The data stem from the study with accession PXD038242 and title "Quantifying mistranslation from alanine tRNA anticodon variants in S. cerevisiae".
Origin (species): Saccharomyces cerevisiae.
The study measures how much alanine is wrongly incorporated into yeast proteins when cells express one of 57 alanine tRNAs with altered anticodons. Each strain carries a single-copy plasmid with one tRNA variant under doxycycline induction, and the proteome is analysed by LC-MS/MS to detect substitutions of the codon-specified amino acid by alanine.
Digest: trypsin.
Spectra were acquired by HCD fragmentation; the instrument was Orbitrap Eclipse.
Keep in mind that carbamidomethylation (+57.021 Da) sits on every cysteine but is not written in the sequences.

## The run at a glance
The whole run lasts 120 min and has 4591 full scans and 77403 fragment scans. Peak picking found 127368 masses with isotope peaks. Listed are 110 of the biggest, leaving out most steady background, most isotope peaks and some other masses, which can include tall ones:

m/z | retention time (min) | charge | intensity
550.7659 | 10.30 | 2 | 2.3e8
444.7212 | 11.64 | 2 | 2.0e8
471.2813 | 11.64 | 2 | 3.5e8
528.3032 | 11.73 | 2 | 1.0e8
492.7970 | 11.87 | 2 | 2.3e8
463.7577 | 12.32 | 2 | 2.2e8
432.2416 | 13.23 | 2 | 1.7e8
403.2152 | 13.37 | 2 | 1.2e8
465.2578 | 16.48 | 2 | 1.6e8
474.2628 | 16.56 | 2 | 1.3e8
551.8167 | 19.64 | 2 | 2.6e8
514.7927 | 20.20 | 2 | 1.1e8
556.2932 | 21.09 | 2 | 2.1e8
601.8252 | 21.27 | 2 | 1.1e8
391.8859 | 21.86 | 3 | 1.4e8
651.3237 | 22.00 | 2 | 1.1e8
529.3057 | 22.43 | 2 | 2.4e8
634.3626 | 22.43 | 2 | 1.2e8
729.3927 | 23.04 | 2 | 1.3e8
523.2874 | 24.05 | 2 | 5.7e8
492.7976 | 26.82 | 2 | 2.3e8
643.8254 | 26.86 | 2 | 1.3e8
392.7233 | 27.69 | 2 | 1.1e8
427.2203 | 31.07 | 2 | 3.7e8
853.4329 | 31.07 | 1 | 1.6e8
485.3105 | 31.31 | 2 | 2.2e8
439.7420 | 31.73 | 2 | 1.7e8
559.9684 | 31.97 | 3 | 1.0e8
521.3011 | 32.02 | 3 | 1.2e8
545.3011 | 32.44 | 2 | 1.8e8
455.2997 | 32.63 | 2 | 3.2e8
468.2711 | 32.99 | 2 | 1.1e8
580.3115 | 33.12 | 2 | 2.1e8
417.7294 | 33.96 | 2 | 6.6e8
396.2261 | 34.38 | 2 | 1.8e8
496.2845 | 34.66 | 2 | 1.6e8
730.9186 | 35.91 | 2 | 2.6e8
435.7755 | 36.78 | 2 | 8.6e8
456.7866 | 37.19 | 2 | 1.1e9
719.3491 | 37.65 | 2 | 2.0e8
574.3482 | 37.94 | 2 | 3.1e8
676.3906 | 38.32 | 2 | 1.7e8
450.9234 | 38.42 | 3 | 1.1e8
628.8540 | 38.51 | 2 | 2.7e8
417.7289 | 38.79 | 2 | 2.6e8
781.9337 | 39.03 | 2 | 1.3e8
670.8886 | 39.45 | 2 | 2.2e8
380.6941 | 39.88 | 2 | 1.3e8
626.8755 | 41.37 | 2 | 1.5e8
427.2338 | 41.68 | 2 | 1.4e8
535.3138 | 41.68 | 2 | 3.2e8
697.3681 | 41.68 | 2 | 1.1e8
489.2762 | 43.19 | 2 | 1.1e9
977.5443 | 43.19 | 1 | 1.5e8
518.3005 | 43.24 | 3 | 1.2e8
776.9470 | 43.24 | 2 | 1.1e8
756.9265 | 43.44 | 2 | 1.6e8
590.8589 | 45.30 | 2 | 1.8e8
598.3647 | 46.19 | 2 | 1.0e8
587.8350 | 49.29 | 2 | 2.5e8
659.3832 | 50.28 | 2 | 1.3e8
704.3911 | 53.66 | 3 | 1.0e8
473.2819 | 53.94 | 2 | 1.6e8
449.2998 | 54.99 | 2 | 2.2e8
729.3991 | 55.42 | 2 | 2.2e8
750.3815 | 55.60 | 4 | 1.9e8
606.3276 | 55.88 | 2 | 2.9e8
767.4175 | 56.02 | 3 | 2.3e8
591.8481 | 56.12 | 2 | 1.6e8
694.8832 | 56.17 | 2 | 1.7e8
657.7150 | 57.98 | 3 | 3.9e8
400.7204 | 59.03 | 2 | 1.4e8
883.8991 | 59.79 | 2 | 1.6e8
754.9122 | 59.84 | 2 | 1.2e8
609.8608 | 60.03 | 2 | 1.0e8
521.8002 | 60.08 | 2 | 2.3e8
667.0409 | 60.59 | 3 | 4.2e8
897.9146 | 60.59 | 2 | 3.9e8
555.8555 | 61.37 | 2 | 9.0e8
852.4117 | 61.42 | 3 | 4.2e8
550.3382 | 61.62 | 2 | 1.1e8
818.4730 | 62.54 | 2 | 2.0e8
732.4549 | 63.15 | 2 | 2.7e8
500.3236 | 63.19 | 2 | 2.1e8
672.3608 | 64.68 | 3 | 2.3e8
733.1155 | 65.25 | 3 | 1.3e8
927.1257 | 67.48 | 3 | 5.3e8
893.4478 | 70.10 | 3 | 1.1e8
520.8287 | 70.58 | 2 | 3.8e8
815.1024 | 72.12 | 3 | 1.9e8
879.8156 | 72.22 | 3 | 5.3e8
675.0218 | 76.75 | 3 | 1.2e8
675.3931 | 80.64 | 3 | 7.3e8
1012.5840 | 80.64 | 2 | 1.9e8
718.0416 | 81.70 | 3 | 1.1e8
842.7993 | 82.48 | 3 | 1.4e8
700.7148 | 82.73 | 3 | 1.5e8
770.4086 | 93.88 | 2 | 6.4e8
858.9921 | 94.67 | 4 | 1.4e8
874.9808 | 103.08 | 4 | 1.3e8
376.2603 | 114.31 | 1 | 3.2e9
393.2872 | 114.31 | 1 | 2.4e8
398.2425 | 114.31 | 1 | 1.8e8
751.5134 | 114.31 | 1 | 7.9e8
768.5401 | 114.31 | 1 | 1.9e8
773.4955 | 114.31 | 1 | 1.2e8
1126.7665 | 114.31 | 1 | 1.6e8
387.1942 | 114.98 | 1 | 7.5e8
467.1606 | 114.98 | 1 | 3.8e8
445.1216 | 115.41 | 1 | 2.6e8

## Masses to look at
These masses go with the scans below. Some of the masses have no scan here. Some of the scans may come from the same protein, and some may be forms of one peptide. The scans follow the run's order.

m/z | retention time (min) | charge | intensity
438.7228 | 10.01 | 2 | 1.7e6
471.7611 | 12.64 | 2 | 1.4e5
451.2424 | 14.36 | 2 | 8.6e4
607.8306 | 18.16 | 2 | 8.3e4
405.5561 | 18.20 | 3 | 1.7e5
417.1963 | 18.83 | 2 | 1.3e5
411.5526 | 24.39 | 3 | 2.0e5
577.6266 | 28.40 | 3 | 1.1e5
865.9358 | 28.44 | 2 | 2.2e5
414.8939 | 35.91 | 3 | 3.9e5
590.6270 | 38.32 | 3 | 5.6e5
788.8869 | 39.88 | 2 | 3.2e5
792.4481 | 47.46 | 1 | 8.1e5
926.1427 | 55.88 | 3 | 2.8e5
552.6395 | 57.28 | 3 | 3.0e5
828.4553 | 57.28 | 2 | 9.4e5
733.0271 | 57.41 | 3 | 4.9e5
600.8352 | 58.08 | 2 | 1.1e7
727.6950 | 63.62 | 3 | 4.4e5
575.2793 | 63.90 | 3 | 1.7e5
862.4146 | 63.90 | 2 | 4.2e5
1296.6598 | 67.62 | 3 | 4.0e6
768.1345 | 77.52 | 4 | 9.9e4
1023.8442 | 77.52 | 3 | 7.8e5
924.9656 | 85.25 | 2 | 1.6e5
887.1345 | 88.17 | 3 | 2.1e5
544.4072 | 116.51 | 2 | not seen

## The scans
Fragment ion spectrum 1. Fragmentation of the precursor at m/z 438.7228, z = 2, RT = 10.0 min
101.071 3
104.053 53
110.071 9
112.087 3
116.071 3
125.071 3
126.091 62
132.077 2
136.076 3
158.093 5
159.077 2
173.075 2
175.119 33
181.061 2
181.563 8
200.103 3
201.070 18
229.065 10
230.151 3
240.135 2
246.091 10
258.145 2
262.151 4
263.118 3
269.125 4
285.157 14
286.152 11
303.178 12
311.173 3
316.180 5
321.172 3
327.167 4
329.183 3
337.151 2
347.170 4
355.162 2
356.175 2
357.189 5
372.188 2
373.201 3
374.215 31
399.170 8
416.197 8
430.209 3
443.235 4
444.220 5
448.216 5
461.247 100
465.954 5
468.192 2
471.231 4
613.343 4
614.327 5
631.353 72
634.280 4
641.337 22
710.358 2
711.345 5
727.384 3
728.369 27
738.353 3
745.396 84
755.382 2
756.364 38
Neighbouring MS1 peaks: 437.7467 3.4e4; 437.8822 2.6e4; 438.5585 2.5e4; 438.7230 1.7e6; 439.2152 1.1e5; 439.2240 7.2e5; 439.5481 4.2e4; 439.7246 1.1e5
Peptide: MNK[+42.0106]SAQR 99%
Protein: Branched-chain-amino-acid aminotransferase, cytosolic (BAT2, P47176)
Fragment annotation:
ion	m/z
y4	461.247
y6	745.396
y5	631.353
imm(K(ac)-NH3)	126.091
imm(M)	104.053
y1	175.119
y3	374.215
y6-NH3	728.369
int NK[+42.0106]	285.157
y2	303.178
y2-NH3	286.152
b2-NH3	229.065
b2	246.091
b3	416.197
b3-NH3	399.170
y4-NH3	444.220
y5++	316.180
y1-NH3	158.093
y5-NH3	614.327
y3-NH3	357.189
y5-H2O	613.343
y4-H2O	443.235
p-NH3++	430.209
int AQ	200.103
imm(Q)	101.071
imm(R-NH3)	112.087
y6-H2O	727.384
int K[+42.0106]S-CO	230.151
int K[+42.0106]SA	329.183
int K[+42.0106]SA-H2O	311.173
y6++	373.201
int K[+42.0106]S	258.145
int K[+42.0106]S-H2O	240.135
int NK[+42.0106]S	372.188
int SA	159.077

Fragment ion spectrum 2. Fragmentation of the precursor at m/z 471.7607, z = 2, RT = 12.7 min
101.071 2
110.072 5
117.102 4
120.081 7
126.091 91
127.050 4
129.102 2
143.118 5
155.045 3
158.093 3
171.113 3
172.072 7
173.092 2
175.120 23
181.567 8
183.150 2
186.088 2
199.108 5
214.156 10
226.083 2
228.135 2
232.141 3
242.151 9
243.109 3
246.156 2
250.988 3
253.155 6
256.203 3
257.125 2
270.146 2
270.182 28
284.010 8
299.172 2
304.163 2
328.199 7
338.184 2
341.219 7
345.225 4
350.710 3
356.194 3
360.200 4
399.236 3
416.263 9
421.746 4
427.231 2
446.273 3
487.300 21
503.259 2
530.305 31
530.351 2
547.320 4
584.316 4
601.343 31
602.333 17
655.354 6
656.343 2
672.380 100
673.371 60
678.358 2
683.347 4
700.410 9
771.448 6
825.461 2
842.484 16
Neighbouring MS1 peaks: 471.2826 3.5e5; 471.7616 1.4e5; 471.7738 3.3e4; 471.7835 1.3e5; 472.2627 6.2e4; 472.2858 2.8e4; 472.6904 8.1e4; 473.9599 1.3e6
Peptide: GNAK[+42.0106]GIQGR 99%
Protein: Protein SQS1 (SQS1, P53866)
Fragment annotation:
ion	m/z
imm(K(ac)-NH3)	126.091
y5	530.305
y1	175.120
y6	700.410
b2	172.072
y7	771.448
imm(K(ac))	143.118
y3	360.200
y2	232.141
y1-NH3	158.093
y6++	350.710
b3	243.109
b7++	356.194
b2-NH3	155.045
b3-NH3	226.083
imm(Q)	101.071

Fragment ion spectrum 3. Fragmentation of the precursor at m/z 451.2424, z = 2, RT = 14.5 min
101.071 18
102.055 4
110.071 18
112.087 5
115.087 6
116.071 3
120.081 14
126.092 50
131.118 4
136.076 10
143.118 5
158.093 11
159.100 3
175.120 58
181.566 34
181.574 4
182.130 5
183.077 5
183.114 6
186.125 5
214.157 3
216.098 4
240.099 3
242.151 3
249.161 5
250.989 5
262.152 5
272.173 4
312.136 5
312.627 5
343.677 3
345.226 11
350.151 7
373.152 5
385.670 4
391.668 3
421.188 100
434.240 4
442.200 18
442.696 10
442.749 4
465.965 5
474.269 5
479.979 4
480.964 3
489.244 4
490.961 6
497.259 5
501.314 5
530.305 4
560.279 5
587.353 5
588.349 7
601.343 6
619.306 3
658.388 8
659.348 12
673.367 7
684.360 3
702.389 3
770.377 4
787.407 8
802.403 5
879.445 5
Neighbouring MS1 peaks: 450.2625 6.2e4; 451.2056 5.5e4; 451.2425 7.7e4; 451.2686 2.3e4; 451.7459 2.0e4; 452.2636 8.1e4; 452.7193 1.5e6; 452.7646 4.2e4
Peptide: NEAIEK[+42.0106]R 99%
Protein: Regulatory protein LEU3 (LEU3, P08638)
Fragment annotation:
ion	m/z
y1	175.120
imm(K(ac)-NH3)	126.092
y2	345.226
y1-NH3	158.093
y5	658.388
y4	587.353
imm(K(ac))	143.118
y3	474.269
imm(R-NH3)	112.087
a2	216.098
imm(E)	102.055

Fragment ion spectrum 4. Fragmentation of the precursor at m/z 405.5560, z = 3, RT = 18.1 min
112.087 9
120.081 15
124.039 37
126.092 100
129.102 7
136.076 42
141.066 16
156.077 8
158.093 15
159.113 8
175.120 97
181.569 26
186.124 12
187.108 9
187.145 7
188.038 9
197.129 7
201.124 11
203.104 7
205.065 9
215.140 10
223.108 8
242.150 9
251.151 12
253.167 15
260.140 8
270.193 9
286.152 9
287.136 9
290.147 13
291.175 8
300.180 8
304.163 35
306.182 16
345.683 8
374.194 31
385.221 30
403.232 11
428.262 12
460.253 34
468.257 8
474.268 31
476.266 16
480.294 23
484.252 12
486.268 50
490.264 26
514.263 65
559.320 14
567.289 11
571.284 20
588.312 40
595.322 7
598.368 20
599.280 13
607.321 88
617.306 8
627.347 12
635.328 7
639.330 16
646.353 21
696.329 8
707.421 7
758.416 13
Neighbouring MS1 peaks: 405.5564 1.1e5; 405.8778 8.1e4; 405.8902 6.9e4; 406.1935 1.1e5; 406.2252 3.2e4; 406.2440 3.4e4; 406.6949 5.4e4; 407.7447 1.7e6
Peptide: IRDELNK[+42.0106]ER 99%
Protein: Xylulose kinase (XKS1, P42826)
Fragment annotation:
ion	m/z
imm(K(ac)-NH3)	126.092
y1	175.120
b4	514.263
a4	486.268
y4	588.312
y2	304.163
y3	474.268
b3	385.221
y4-NH3	571.284
y1-NH3	158.093
b2-NH3	253.167
b5	627.347
y2-H2O	286.152
y2-NH3	287.136
b2	270.193
imm(R-NH3)	112.087

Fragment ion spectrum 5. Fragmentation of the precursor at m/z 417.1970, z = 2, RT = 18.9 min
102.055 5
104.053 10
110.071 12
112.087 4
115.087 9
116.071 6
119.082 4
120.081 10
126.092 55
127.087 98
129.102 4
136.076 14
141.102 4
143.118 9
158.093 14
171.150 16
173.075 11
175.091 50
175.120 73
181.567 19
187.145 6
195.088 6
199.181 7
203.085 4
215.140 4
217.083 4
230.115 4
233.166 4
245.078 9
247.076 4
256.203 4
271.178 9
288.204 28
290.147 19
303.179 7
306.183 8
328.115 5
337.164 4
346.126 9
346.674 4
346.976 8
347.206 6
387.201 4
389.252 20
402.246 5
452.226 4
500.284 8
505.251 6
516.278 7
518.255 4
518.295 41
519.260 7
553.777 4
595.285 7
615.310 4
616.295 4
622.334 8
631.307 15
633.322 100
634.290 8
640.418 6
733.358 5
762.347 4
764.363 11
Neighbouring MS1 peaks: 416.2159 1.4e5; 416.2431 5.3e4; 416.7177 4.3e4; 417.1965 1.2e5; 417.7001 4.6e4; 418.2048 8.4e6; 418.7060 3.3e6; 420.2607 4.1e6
Peptide: unassigned

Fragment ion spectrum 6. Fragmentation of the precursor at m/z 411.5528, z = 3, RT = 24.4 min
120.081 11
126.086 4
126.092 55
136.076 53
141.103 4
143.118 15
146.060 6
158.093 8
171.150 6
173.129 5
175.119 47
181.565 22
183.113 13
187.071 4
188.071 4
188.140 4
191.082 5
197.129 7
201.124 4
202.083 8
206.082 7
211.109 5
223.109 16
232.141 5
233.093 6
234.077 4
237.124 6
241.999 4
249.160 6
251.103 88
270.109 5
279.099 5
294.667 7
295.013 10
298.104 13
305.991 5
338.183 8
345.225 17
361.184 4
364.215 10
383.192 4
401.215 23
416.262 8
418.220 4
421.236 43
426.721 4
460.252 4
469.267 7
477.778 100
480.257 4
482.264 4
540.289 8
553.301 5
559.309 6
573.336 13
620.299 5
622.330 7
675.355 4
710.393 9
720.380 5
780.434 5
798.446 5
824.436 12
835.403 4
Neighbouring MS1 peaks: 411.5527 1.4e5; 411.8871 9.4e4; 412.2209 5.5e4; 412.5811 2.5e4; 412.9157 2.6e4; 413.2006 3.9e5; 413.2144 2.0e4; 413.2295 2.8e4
Peptide: DYLNK[+42.0106]RPER 98%
Protein: Xylulose kinase (XKS1, P42826)
Fragment annotation:
ion	m/z
y7++	477.778
a2	251.103
imm(K(ac)-NH3)	126.092
imm(Y)	136.076
y1	175.119
y6++	421.236
y3	401.215
imm(K(ac))	143.118
y6-NH3	824.436
y5++	364.215
y5-NH3	710.393
y1-NH3	158.093
y4-NH3	540.289
y7-NH3++	469.267
y8++	559.309
b2	279.099

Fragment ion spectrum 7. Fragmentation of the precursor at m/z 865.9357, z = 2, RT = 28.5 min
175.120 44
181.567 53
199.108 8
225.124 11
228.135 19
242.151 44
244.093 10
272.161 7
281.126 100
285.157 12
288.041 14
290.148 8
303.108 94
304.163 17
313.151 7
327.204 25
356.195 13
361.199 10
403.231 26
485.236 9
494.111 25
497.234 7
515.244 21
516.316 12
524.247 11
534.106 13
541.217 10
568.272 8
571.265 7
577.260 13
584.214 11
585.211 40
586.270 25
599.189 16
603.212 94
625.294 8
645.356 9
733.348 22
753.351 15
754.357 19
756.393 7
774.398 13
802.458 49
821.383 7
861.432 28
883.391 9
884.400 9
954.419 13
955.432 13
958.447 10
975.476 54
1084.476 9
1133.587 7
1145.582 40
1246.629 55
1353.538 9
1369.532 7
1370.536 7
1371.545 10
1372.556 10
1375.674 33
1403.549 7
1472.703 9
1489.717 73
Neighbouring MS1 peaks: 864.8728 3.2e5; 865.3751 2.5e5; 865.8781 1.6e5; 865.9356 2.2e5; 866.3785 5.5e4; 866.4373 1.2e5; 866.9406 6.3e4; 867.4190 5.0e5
Peptide: AK[+42.0106]NETK[+42.0106]NSEEIVER 90%
Protein: Protein SQS1 (SQS1, P53866)
Fragment annotation:
ion	m/z
y12	1489.717
y10	1246.629
y8	975.476
y1	175.120
b2	242.151
y9	1145.582
y11	1375.674
y7	861.432
y3	403.231
int K[+42.0106]NET	515.244
y2	304.163
y6	774.398
b3	356.195
y4	516.316
b2-NH3	225.124
y8-NH3	958.447
y12-NH3	1472.703
b4	485.236
y5	645.356
b5-H2O	568.272
b6	756.393

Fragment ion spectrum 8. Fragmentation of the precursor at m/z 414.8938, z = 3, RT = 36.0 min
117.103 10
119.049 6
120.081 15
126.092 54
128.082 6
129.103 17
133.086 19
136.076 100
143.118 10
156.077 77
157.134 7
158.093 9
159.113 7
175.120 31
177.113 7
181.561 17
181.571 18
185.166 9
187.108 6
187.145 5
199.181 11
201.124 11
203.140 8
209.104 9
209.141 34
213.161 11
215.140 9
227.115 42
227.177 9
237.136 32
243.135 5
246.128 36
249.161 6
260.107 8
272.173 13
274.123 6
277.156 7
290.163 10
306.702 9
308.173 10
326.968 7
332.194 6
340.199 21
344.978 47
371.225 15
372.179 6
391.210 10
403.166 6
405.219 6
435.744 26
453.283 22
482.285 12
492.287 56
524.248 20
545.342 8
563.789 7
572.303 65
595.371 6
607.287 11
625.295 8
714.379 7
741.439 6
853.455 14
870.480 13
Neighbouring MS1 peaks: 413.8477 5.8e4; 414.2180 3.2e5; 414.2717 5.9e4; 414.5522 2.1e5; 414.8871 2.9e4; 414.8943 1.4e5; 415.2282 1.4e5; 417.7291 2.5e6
Peptide: VCIEEIARPR 99%
Protein: Protein SQS1 (SQS1, P53866)
Fragment annotation:
ion	m/z
y9++	572.303
y8++	492.287
y1	175.120
y7++	435.744
y6++	371.225
y7-NH3	853.455
y2	272.173
y7	870.480
y4-NH3	482.285
y1-NH3	158.093
y5++	306.702
b2	260.107
y9-NH3++	563.789
y5-NH3	595.371
y6	741.439
int CIE	403.166
int IEE	372.179

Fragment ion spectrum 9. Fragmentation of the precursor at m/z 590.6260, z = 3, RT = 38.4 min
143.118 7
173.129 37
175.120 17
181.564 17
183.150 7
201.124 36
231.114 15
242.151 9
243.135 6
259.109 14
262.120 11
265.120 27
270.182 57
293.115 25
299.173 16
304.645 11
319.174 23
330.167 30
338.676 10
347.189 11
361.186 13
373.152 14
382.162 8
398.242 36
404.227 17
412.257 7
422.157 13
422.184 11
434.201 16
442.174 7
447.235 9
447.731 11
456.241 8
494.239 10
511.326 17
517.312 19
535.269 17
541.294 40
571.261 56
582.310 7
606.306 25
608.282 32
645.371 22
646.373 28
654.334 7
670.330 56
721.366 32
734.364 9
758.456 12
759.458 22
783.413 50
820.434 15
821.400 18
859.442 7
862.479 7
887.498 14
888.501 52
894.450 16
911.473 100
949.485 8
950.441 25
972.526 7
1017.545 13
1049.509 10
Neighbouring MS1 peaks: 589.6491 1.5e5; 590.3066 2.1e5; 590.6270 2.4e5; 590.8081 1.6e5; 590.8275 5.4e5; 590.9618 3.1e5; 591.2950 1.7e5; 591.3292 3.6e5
Peptide: HDAK[+42.0106]NIVESQALSCR 90%; or [+42.0106]-HDAKNIVESQALSCR 5%
Protein: Xylulose kinase (XKS1, P42826)
Fragment annotation (best match):
ion	m/z
b5	608.282
b6	721.366
y8	950.441
y5	606.306
y7	821.400
y4	535.269
y1	175.120
b7	820.434
b6++	361.186
b5++	304.645
y3	422.184
b4	494.239
y9	1049.509
y6	734.364
b8	949.485
imm(K(ac))	143.118
Probable second peptide in the scan: YEELQITAGR/2 at m/z 590.31, with b2 293.115, y4 404.227, b3 422.157, y5 517.312, y6 645.371, y7 758.456, y8 887.498

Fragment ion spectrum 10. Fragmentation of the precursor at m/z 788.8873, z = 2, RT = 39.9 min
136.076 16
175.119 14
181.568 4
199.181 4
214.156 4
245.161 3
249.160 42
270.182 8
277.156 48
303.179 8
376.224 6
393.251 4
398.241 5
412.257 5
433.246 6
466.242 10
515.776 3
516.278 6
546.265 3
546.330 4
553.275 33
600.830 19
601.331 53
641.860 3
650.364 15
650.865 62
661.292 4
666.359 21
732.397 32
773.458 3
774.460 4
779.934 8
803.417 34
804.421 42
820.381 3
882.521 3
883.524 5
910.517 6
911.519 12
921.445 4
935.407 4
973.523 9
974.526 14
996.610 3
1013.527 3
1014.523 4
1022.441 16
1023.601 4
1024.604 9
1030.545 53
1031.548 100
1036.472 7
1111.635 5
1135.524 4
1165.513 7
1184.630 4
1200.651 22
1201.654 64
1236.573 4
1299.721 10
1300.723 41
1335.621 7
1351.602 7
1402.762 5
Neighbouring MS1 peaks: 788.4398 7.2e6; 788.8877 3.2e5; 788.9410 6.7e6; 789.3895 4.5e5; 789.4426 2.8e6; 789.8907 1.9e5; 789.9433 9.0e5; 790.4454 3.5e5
Peptide: K[+42.0106]AK[+42.0106]EDFIDQENR 35%
Protein: Protein SQS1 (SQS1, P53866), if the peptide is right
Fragment annotation:
ion	m/z
y1	175.119
y8	1036.472
y9	1165.513
y10	1335.621
b3	412.257
a2	214.156
y5	661.292
y7	921.445
y4	546.265

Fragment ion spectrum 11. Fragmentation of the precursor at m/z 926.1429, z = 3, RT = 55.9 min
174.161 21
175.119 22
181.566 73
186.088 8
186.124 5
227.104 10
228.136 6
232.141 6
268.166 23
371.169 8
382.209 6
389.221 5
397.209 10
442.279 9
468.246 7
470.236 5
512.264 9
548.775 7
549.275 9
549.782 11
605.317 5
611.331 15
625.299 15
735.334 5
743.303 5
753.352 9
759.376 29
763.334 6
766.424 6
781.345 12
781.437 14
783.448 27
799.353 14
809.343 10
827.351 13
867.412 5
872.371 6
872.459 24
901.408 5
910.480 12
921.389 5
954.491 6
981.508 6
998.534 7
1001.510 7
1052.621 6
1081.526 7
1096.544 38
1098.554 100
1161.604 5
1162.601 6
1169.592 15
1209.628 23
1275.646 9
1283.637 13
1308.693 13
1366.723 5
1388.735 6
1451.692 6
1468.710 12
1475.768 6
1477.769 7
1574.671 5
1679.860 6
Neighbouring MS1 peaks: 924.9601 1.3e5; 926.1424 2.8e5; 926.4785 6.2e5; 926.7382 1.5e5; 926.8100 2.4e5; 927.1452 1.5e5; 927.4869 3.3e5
Peptide: GK[+42.0106]FHVK[+42.0106]EGEIVGQNAPEIGNENIGR 90%
Protein: Protein SQS1 (SQS1, P53866)
Fragment annotation:
ion	m/z
y10	1098.554
b9	1096.544
y7	759.376
y8	872.459
b10	1209.628
y1	175.119
y11	1169.592
b5	611.331
b6	781.437
y12	1283.637
b11	1308.693
y14	1468.710
b7	910.480
y10++	549.782
int PE	227.104
int PEIG	397.209
b9++ isotope	549.275
b4	512.264
int GQNA	371.169
int GQ	186.088
y10-NH3	1081.526
b9++	548.775
y9	1001.510
y2	232.141
y14-NH3	1451.692
b2	228.136
b13-H2O	1475.768
b10++	605.317

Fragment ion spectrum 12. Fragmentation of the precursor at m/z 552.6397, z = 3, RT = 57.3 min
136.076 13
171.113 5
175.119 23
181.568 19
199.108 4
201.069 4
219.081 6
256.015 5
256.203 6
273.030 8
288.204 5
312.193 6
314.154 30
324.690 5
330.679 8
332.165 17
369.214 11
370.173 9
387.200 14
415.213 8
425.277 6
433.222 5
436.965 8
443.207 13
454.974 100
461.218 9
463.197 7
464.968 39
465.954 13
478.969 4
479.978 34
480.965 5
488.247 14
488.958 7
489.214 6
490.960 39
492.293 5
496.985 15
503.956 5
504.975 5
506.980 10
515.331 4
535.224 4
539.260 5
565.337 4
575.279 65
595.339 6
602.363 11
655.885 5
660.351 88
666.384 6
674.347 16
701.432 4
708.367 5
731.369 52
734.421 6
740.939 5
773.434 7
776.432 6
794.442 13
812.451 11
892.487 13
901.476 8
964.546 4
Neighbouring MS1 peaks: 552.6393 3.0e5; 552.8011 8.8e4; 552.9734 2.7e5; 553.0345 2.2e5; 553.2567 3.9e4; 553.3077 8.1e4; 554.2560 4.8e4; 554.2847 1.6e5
Peptide: PTLIGTTAGLGVSTPDR 99%
Protein: Branched-chain-amino-acid aminotransferase, cytosolic (BAT2, P47176)
Fragment annotation:
ion	m/z
y5	575.279
y7	731.369
y1	175.119
y6	674.347
y3	387.200
y4	488.247
b9-H2O	794.442
b9	812.451
y3-NH3	370.173
y9	901.476
b4	425.277
b3	312.193
b7-H2O	666.384
a2	171.113
b2	199.108
b6-H2O	565.337
b11-H2O	964.546

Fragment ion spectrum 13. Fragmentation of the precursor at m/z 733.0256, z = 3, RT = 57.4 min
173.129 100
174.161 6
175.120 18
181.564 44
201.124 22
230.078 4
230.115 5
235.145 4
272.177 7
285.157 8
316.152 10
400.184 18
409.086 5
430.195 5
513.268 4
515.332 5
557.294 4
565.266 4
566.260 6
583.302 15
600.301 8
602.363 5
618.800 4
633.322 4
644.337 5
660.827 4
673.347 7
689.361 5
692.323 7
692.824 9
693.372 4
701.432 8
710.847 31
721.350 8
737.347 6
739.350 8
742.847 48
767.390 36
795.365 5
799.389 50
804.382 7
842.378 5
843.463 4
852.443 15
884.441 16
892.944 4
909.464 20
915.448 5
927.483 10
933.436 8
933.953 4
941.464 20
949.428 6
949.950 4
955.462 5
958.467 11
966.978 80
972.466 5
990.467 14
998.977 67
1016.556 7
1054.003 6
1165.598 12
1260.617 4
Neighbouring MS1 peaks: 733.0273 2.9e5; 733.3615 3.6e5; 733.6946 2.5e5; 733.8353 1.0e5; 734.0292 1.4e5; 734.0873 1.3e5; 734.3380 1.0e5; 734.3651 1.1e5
Peptide: TVDNK[+42.0106]ITM[+15.9949]FRPDMNMK[+42.0106]R 40%; or TVDNK[+42.0106]ITMFRPDM[+15.9949]NMK[+42.0106]R 35%; or TVDNK[+42.0106]ITMFRPDMNM[+15.9949]K[+42.0106]R 10%
Protein: Branched-chain-amino-acid aminotransferase, cytosolic (BAT2, P47176)
Fragment annotation (best match):
ion	m/z
a2	173.129
y15-CH4SO++	966.978
y15++	998.977
y12++	799.389
y11++	742.847
y12-CH4SO++	767.390
y11-CH4SO++	710.847
b2	201.124
y14++	941.464
y14-CH4SO++	909.464
int DNK[+42.0106]	400.184
y1	175.120
y13++	884.441
y13-CH4SO++	852.443
y15-NH3++	990.467
b3	316.152
y10++ isotope	692.824
y7	933.436
b5	600.301
y5	721.350
int NK[+42.0106]	285.157
y10++	692.323
b13++	804.382
b4	430.195
int DN	230.078
y9++	618.800
int DNK[+42.0106]I	513.268

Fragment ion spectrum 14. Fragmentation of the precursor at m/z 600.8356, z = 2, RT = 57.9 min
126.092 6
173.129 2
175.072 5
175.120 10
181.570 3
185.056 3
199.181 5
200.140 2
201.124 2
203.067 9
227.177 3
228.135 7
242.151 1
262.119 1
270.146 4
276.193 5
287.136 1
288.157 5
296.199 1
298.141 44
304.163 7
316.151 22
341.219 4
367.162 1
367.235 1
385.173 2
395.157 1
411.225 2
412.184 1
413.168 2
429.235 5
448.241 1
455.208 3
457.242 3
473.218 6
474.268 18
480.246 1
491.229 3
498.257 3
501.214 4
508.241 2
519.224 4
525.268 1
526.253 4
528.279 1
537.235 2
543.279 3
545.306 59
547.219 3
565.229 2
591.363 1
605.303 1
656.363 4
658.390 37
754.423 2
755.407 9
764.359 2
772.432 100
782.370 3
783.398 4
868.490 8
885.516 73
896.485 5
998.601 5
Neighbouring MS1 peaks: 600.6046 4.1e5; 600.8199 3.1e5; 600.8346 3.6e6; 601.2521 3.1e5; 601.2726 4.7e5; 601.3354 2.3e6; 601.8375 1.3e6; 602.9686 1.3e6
Peptide: DSILNLAK[+42.0106]ER 99%
Protein: Branched-chain-amino-acid aminotransferase, cytosolic (BAT2, P47176)
Fragment annotation:
ion	m/z
y6	772.432
y7	885.516
y4	545.306
b3-H2O	298.141
y5	658.390
b3	316.151
y3	474.268
y1	175.120
y6-NH3	755.407
b2	203.067
y7-NH3	868.490
int LN	228.135
y2	304.163
imm(K(ac)-NH3)	126.092
a2	175.072
int IL-CO	199.181
b4	429.235
a3	288.157
y8	998.601
int ILN	341.219
b6	656.363
b5-NH3	526.253
int IL	227.177
y3-NH3	457.242
b2-H2O	185.056
b5	543.279
int LN-CO	200.140
int SI-CO	173.129
y6-H2O	754.423
b4-H2O	411.225
int SI	201.124
b5-H2O	525.268
y4-NH3	528.279
int AK[+42.0106]	242.151
y2-NH3	287.136

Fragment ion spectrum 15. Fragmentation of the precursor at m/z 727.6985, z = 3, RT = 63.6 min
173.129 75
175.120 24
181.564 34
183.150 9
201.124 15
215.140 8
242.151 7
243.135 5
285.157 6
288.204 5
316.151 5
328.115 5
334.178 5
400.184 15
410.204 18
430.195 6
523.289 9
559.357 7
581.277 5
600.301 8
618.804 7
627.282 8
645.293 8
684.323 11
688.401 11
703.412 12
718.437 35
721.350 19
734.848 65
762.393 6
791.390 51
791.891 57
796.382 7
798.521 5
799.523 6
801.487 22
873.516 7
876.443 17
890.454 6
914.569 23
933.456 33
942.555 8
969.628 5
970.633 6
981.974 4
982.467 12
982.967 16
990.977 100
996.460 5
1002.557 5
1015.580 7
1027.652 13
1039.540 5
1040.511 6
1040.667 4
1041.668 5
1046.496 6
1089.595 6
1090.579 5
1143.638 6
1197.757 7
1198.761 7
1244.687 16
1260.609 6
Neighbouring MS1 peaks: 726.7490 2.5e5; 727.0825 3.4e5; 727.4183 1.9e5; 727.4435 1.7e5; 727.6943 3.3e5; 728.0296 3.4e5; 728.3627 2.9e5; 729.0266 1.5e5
Peptide: TVDNK[+42.0106]ITMFRPDMNMK[+42.0106]R 90%
Protein: Branched-chain-amino-acid aminotransferase, cytosolic (BAT2, P47176)
Fragment annotation:
ion	m/z
y15++	990.977
a2	173.129
y11++	734.848
y12++ isotope	791.891
y12++	791.390
y14++	933.456
y1	175.120
y5	721.350
y13++	876.443
y15-NH3++ isotope	982.967
b2	201.124
int DNK[+42.0106]	400.184
y15-NH3++	982.467
y10++	684.323
b5	600.301
int IT	215.140
y9++	618.804
b13++	796.382
int NK[+42.0106]	285.157
b4	430.195
y16++	1040.511
b3	316.151
y15-H2O++	981.974

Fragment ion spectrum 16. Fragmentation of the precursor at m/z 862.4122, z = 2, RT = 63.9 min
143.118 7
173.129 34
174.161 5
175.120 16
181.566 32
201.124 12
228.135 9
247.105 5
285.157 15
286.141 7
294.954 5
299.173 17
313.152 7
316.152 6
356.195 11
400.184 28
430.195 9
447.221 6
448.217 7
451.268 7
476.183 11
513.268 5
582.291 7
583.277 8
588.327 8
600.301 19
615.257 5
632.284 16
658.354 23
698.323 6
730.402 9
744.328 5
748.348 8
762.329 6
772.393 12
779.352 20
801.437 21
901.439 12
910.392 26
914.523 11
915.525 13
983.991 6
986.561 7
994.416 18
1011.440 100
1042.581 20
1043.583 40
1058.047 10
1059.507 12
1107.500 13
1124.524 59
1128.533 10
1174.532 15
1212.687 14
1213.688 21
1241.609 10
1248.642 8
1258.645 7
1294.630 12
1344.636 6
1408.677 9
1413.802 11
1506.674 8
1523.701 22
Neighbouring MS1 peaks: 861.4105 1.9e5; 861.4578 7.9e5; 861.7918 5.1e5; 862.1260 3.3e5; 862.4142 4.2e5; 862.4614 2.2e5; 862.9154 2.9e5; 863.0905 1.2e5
Against scan 15, this peptide measures about 457.26 Da lighter. Shared peaks include that scan's b2, b3, b4 and b5.
Peptide: TVDNK[+42.0106]ITMFRPDMN 99%
Protein: Branched-chain-amino-acid aminotransferase, cytosolic (BAT2, P47176)
Fragment annotation:
ion	m/z
y8	1011.440
y9	1124.524
a2	173.129
int DNK[+42.0106]	400.184
y7	910.392
y12	1523.701
y6	779.352
b5	600.301
y8-NH3	994.416
y5	632.284
int NK[+42.0106]	285.157
y9-NH3	1107.500
b2	201.124
y10	1294.630
y4	476.183
b4	430.195
y11	1408.677
b5-NH3	583.277
y12-NH3	1506.674
b10	1248.642
imm(K(ac))	143.118
b5-H2O	582.291
b3	316.152
y6-NH3	762.329
y5-NH3	615.257
int DNK[+42.0106]I	513.268

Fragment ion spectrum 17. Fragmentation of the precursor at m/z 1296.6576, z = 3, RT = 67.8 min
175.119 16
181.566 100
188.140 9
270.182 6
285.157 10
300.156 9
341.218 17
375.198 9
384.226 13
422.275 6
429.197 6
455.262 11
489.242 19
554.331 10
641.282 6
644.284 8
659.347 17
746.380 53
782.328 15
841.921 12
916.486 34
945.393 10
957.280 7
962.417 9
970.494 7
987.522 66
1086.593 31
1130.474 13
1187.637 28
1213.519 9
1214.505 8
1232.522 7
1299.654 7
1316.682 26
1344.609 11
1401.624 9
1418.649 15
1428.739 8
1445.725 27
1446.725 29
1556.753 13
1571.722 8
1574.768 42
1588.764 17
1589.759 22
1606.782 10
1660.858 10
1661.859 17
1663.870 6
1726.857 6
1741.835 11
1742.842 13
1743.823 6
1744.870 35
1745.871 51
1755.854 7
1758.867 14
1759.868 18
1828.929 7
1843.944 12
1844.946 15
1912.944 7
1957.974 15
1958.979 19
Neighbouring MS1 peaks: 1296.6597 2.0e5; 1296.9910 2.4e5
Peptide: unassigned

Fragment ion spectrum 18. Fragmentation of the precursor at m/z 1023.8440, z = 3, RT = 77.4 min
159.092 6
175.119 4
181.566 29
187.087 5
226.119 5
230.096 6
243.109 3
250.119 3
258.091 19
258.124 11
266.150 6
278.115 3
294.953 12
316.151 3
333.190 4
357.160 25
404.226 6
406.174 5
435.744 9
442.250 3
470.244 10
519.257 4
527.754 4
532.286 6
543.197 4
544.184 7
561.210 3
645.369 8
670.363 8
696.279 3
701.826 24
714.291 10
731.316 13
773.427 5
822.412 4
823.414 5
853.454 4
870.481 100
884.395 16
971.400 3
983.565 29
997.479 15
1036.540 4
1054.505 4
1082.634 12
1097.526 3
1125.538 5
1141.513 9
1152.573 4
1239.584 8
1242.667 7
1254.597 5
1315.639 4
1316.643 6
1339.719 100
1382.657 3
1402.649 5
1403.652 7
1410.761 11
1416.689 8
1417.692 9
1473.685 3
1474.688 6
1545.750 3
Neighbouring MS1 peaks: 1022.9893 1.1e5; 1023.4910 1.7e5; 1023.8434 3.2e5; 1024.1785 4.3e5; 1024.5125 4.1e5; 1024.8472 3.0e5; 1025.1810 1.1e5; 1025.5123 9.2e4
Peptide: AWPGGCGDK[+42.0106]K[+42.0106]LGANYAPCVLPQLQAASR 90%
Protein: Branched-chain-amino-acid aminotransferase, cytosolic (BAT2, P47176)
Fragment annotation:
ion	m/z
y12	1339.719
y8	870.481
y9	983.565
int PCV	357.160
int PC	258.091
y10	1082.634
y13	1410.761
b2	258.124
int PCVL	470.244
b10	1141.513
y8++	435.744
y6	645.369
y12++	670.363
int PGGCGD	544.184
y11	1242.667
y5	532.286
imm(W)	159.092
int PC-CO	230.096
y4	404.226
b11	1254.597
int GANY	406.174
y7	773.427
int PQ	226.119
y1	175.119
y8-NH3	853.454
y3	333.190
int NY-CO	250.119
b9	971.400
int NY	278.115
int GAN	243.109
b13	1382.657

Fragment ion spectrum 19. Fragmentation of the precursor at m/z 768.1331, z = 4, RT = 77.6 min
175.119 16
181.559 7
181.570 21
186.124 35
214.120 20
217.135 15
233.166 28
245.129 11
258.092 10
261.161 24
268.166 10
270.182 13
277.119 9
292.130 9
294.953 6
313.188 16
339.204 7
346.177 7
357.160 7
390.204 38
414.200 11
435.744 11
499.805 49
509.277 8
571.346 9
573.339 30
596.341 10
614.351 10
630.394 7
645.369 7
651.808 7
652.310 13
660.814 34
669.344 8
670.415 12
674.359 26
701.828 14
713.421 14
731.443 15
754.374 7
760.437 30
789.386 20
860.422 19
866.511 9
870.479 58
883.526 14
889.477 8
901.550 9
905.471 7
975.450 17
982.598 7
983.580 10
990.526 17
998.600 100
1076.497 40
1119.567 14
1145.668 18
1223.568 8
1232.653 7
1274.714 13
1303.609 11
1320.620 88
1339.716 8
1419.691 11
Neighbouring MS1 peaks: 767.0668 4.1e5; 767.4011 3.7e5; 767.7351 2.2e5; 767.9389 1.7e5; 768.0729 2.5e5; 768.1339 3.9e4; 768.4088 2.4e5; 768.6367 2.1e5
Peptide: AWPGGCGDK[+42.0106]K[+42.0106]LGANYAPCVLPQLQAASR 25%
Protein: Branched-chain-amino-acid aminotransferase, cytosolic (BAT2, P47176), if the peptide is right
Fragment annotation:
ion	m/z
y8	870.479
y1	175.119
y8++	435.744
y12	1339.716
y6	645.369

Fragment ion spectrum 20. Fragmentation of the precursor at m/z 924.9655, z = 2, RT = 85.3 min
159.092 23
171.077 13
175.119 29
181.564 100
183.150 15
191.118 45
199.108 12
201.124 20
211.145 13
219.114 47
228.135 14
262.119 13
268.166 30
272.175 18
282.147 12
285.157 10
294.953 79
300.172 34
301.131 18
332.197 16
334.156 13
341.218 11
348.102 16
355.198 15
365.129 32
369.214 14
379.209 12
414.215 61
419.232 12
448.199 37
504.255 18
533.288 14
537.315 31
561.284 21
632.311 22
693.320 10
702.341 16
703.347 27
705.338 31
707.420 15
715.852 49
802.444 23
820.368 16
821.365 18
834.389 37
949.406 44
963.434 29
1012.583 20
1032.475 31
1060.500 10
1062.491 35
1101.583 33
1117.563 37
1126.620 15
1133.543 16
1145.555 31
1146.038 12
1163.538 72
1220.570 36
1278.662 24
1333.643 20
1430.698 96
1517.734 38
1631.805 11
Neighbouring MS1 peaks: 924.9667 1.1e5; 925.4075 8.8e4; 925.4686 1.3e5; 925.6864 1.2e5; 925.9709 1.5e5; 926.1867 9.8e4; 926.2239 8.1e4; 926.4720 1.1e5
Peptide: AFISPK[+42.0106]TIEDYYFGR 99%
Protein: Protein SQS1 (SQS1, P53866)
Fragment annotation:
ion	m/z
y11	1430.698
y9	1163.538
y11++	715.852
b2	219.114
a2	191.118
y7	949.406
y12	1517.734
y8	1062.491
y5	705.338
y1	175.119
y10	1333.643
y6	820.368
b3	332.197
int SPK[+42.0106]	355.198
int PK[+42.0106]T	369.214
b4	419.232
y3	379.209

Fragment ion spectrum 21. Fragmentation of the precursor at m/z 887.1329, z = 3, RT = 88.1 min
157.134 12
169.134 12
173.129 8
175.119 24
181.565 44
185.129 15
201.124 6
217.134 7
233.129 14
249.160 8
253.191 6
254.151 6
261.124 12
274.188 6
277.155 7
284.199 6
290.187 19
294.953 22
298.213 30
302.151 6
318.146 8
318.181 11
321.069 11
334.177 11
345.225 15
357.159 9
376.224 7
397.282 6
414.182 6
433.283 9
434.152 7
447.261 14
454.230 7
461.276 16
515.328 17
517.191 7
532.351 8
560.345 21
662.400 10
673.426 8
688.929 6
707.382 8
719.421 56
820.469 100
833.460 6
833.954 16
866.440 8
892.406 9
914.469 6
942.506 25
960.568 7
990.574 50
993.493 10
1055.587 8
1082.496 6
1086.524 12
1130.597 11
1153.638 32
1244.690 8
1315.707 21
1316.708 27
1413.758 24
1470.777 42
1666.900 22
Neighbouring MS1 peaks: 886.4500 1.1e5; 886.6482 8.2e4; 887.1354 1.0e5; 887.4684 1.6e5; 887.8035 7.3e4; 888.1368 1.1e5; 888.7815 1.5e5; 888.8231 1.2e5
Peptide: ALLYVICCPVGPYYK[+42.0106]TGFK[+42.0106]AVR 90%
Protein: Branched-chain-amino-acid aminotransferase, cytosolic (BAT2, P47176)
Fragment annotation:
ion	m/z
y7	820.469
y6	719.421
y8	990.574
y12	1470.777
y9	1153.638
b3	298.213
y10	1316.708
y11	1413.758
y1	175.119
y14	1666.900
b5	560.345
int FK[+42.0106]-CO	290.187
y4	515.328
b4	461.276
y14++	833.954
y3	345.225
b2	185.129
int PY-CO	233.129
a2	157.134
int PY	261.124
int CC	321.069
int FK[+42.0106]	318.181
int YK[+42.0106]	334.177
b8	993.493
y5	662.400
a4	433.283
int CPV	357.159
int GPY	318.146
y11++	707.382
b6	673.426
int LY-CO	249.160
a5	532.351
int LY	277.155
int LYV	376.224
int CCPV	517.191
int ICC	434.152
int CPVG	414.182
b7	833.460
y2	274.188
int PVG	254.151

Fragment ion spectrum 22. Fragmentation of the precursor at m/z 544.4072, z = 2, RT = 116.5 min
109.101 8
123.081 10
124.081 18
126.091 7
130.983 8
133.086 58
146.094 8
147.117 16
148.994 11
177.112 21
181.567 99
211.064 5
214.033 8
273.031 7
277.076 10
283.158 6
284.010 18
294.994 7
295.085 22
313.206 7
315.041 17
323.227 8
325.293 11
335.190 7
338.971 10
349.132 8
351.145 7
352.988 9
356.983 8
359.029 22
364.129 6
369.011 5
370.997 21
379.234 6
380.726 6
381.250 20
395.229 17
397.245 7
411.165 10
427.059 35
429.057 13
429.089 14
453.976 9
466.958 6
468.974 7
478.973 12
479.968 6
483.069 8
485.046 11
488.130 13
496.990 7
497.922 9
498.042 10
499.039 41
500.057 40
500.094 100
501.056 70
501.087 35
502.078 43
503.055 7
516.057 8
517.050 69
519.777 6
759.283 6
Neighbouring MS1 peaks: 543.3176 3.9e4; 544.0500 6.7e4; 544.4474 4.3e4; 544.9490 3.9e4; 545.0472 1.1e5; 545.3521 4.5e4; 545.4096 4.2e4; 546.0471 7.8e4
Peptide: unidentified

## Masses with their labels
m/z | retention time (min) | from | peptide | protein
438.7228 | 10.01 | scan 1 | MNK[+42.0106]SAQR | BAT2
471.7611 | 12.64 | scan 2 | GNAK[+42.0106]GIQGR | SQS1
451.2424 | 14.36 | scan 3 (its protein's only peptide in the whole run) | NEAIEK[+42.0106]R | LEU3 (rests on one peptide)
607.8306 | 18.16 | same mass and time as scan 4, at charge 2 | IRDELNK[+42.0106]ER | XKS1
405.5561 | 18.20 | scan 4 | IRDELNK[+42.0106]ER | XKS1
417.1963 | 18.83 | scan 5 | unknown | -
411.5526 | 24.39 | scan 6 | DYLNK[+42.0106]RPER | XKS1
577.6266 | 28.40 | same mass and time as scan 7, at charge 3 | AK[+42.0106]NETK[+42.0106]NSEEIVER | SQS1
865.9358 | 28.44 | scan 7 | AK[+42.0106]NETK[+42.0106]NSEEIVER | SQS1
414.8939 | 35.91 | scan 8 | VCIEEIARPR | SQS1
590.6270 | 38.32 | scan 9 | HDAK[+42.0106]NIVESQALSCR (site uncertain) | XKS1
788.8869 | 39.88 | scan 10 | K[+42.0106]AK[+42.0106]EDFIDQENR (only a guess) | SQS1, if the peptide is right
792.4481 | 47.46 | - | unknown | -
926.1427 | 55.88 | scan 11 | GK[+42.0106]FHVK[+42.0106]EGEIVGQNAPEIGNENIGR | SQS1
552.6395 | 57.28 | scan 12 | PTLIGTTAGLGVSTPDR | BAT2
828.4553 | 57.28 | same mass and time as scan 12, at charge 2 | PTLIGTTAGLGVSTPDR | BAT2
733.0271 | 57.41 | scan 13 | TVDNK[+42.0106]ITM[+15.9949]FRPDMNMK[+42.0106]R (site uncertain) | BAT2
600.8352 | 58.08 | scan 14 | DSILNLAK[+42.0106]ER | BAT2
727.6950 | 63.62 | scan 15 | TVDNK[+42.0106]ITMFRPDMNMK[+42.0106]R | BAT2
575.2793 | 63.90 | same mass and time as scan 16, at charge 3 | TVDNK[+42.0106]ITMFRPDMN | BAT2
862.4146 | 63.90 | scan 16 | TVDNK[+42.0106]ITMFRPDMN | BAT2
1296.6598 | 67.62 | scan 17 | unknown | -
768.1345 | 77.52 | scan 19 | AWPGGCGDK[+42.0106]K[+42.0106]LGANYAPCVLPQLQAASR (only a guess) | BAT2, if the peptide is right
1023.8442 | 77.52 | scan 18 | AWPGGCGDK[+42.0106]K[+42.0106]LGANYAPCVLPQLQAASR | BAT2
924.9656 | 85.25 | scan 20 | AFISPK[+42.0106]TIEDYYFGR | SQS1
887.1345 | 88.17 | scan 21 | ALLYVICCPVGPYYK[+42.0106]TGFK[+42.0106]AVR | BAT2
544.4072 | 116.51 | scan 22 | unknown | -

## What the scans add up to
- Scans 1, 12, 13, 14, 15, 16, 18 and 21: 7 peptides of Branched-chain-amino-acid aminotransferase, cytosolic (BAT2, P47176). These scans cover residues 84-107, 145-183, 193-220 and 273-282 of its 376 residues. Scan 19 may belong here too.
- Scans 2, 7, 8, 11 and 20: 5 peptides of Protein SQS1 (SQS1, P53866). These scans cover residues 27-35, 71-85, 142-155, 226-235 and 701-725 of its 767 residues. Scan 10 may belong here too.
- Scans 4, 6 and 9: 3 peptides of Xylulose kinase (XKS1, P42826). These scans cover residues 365-373, 442-456 and 491-499 of its 600 residues.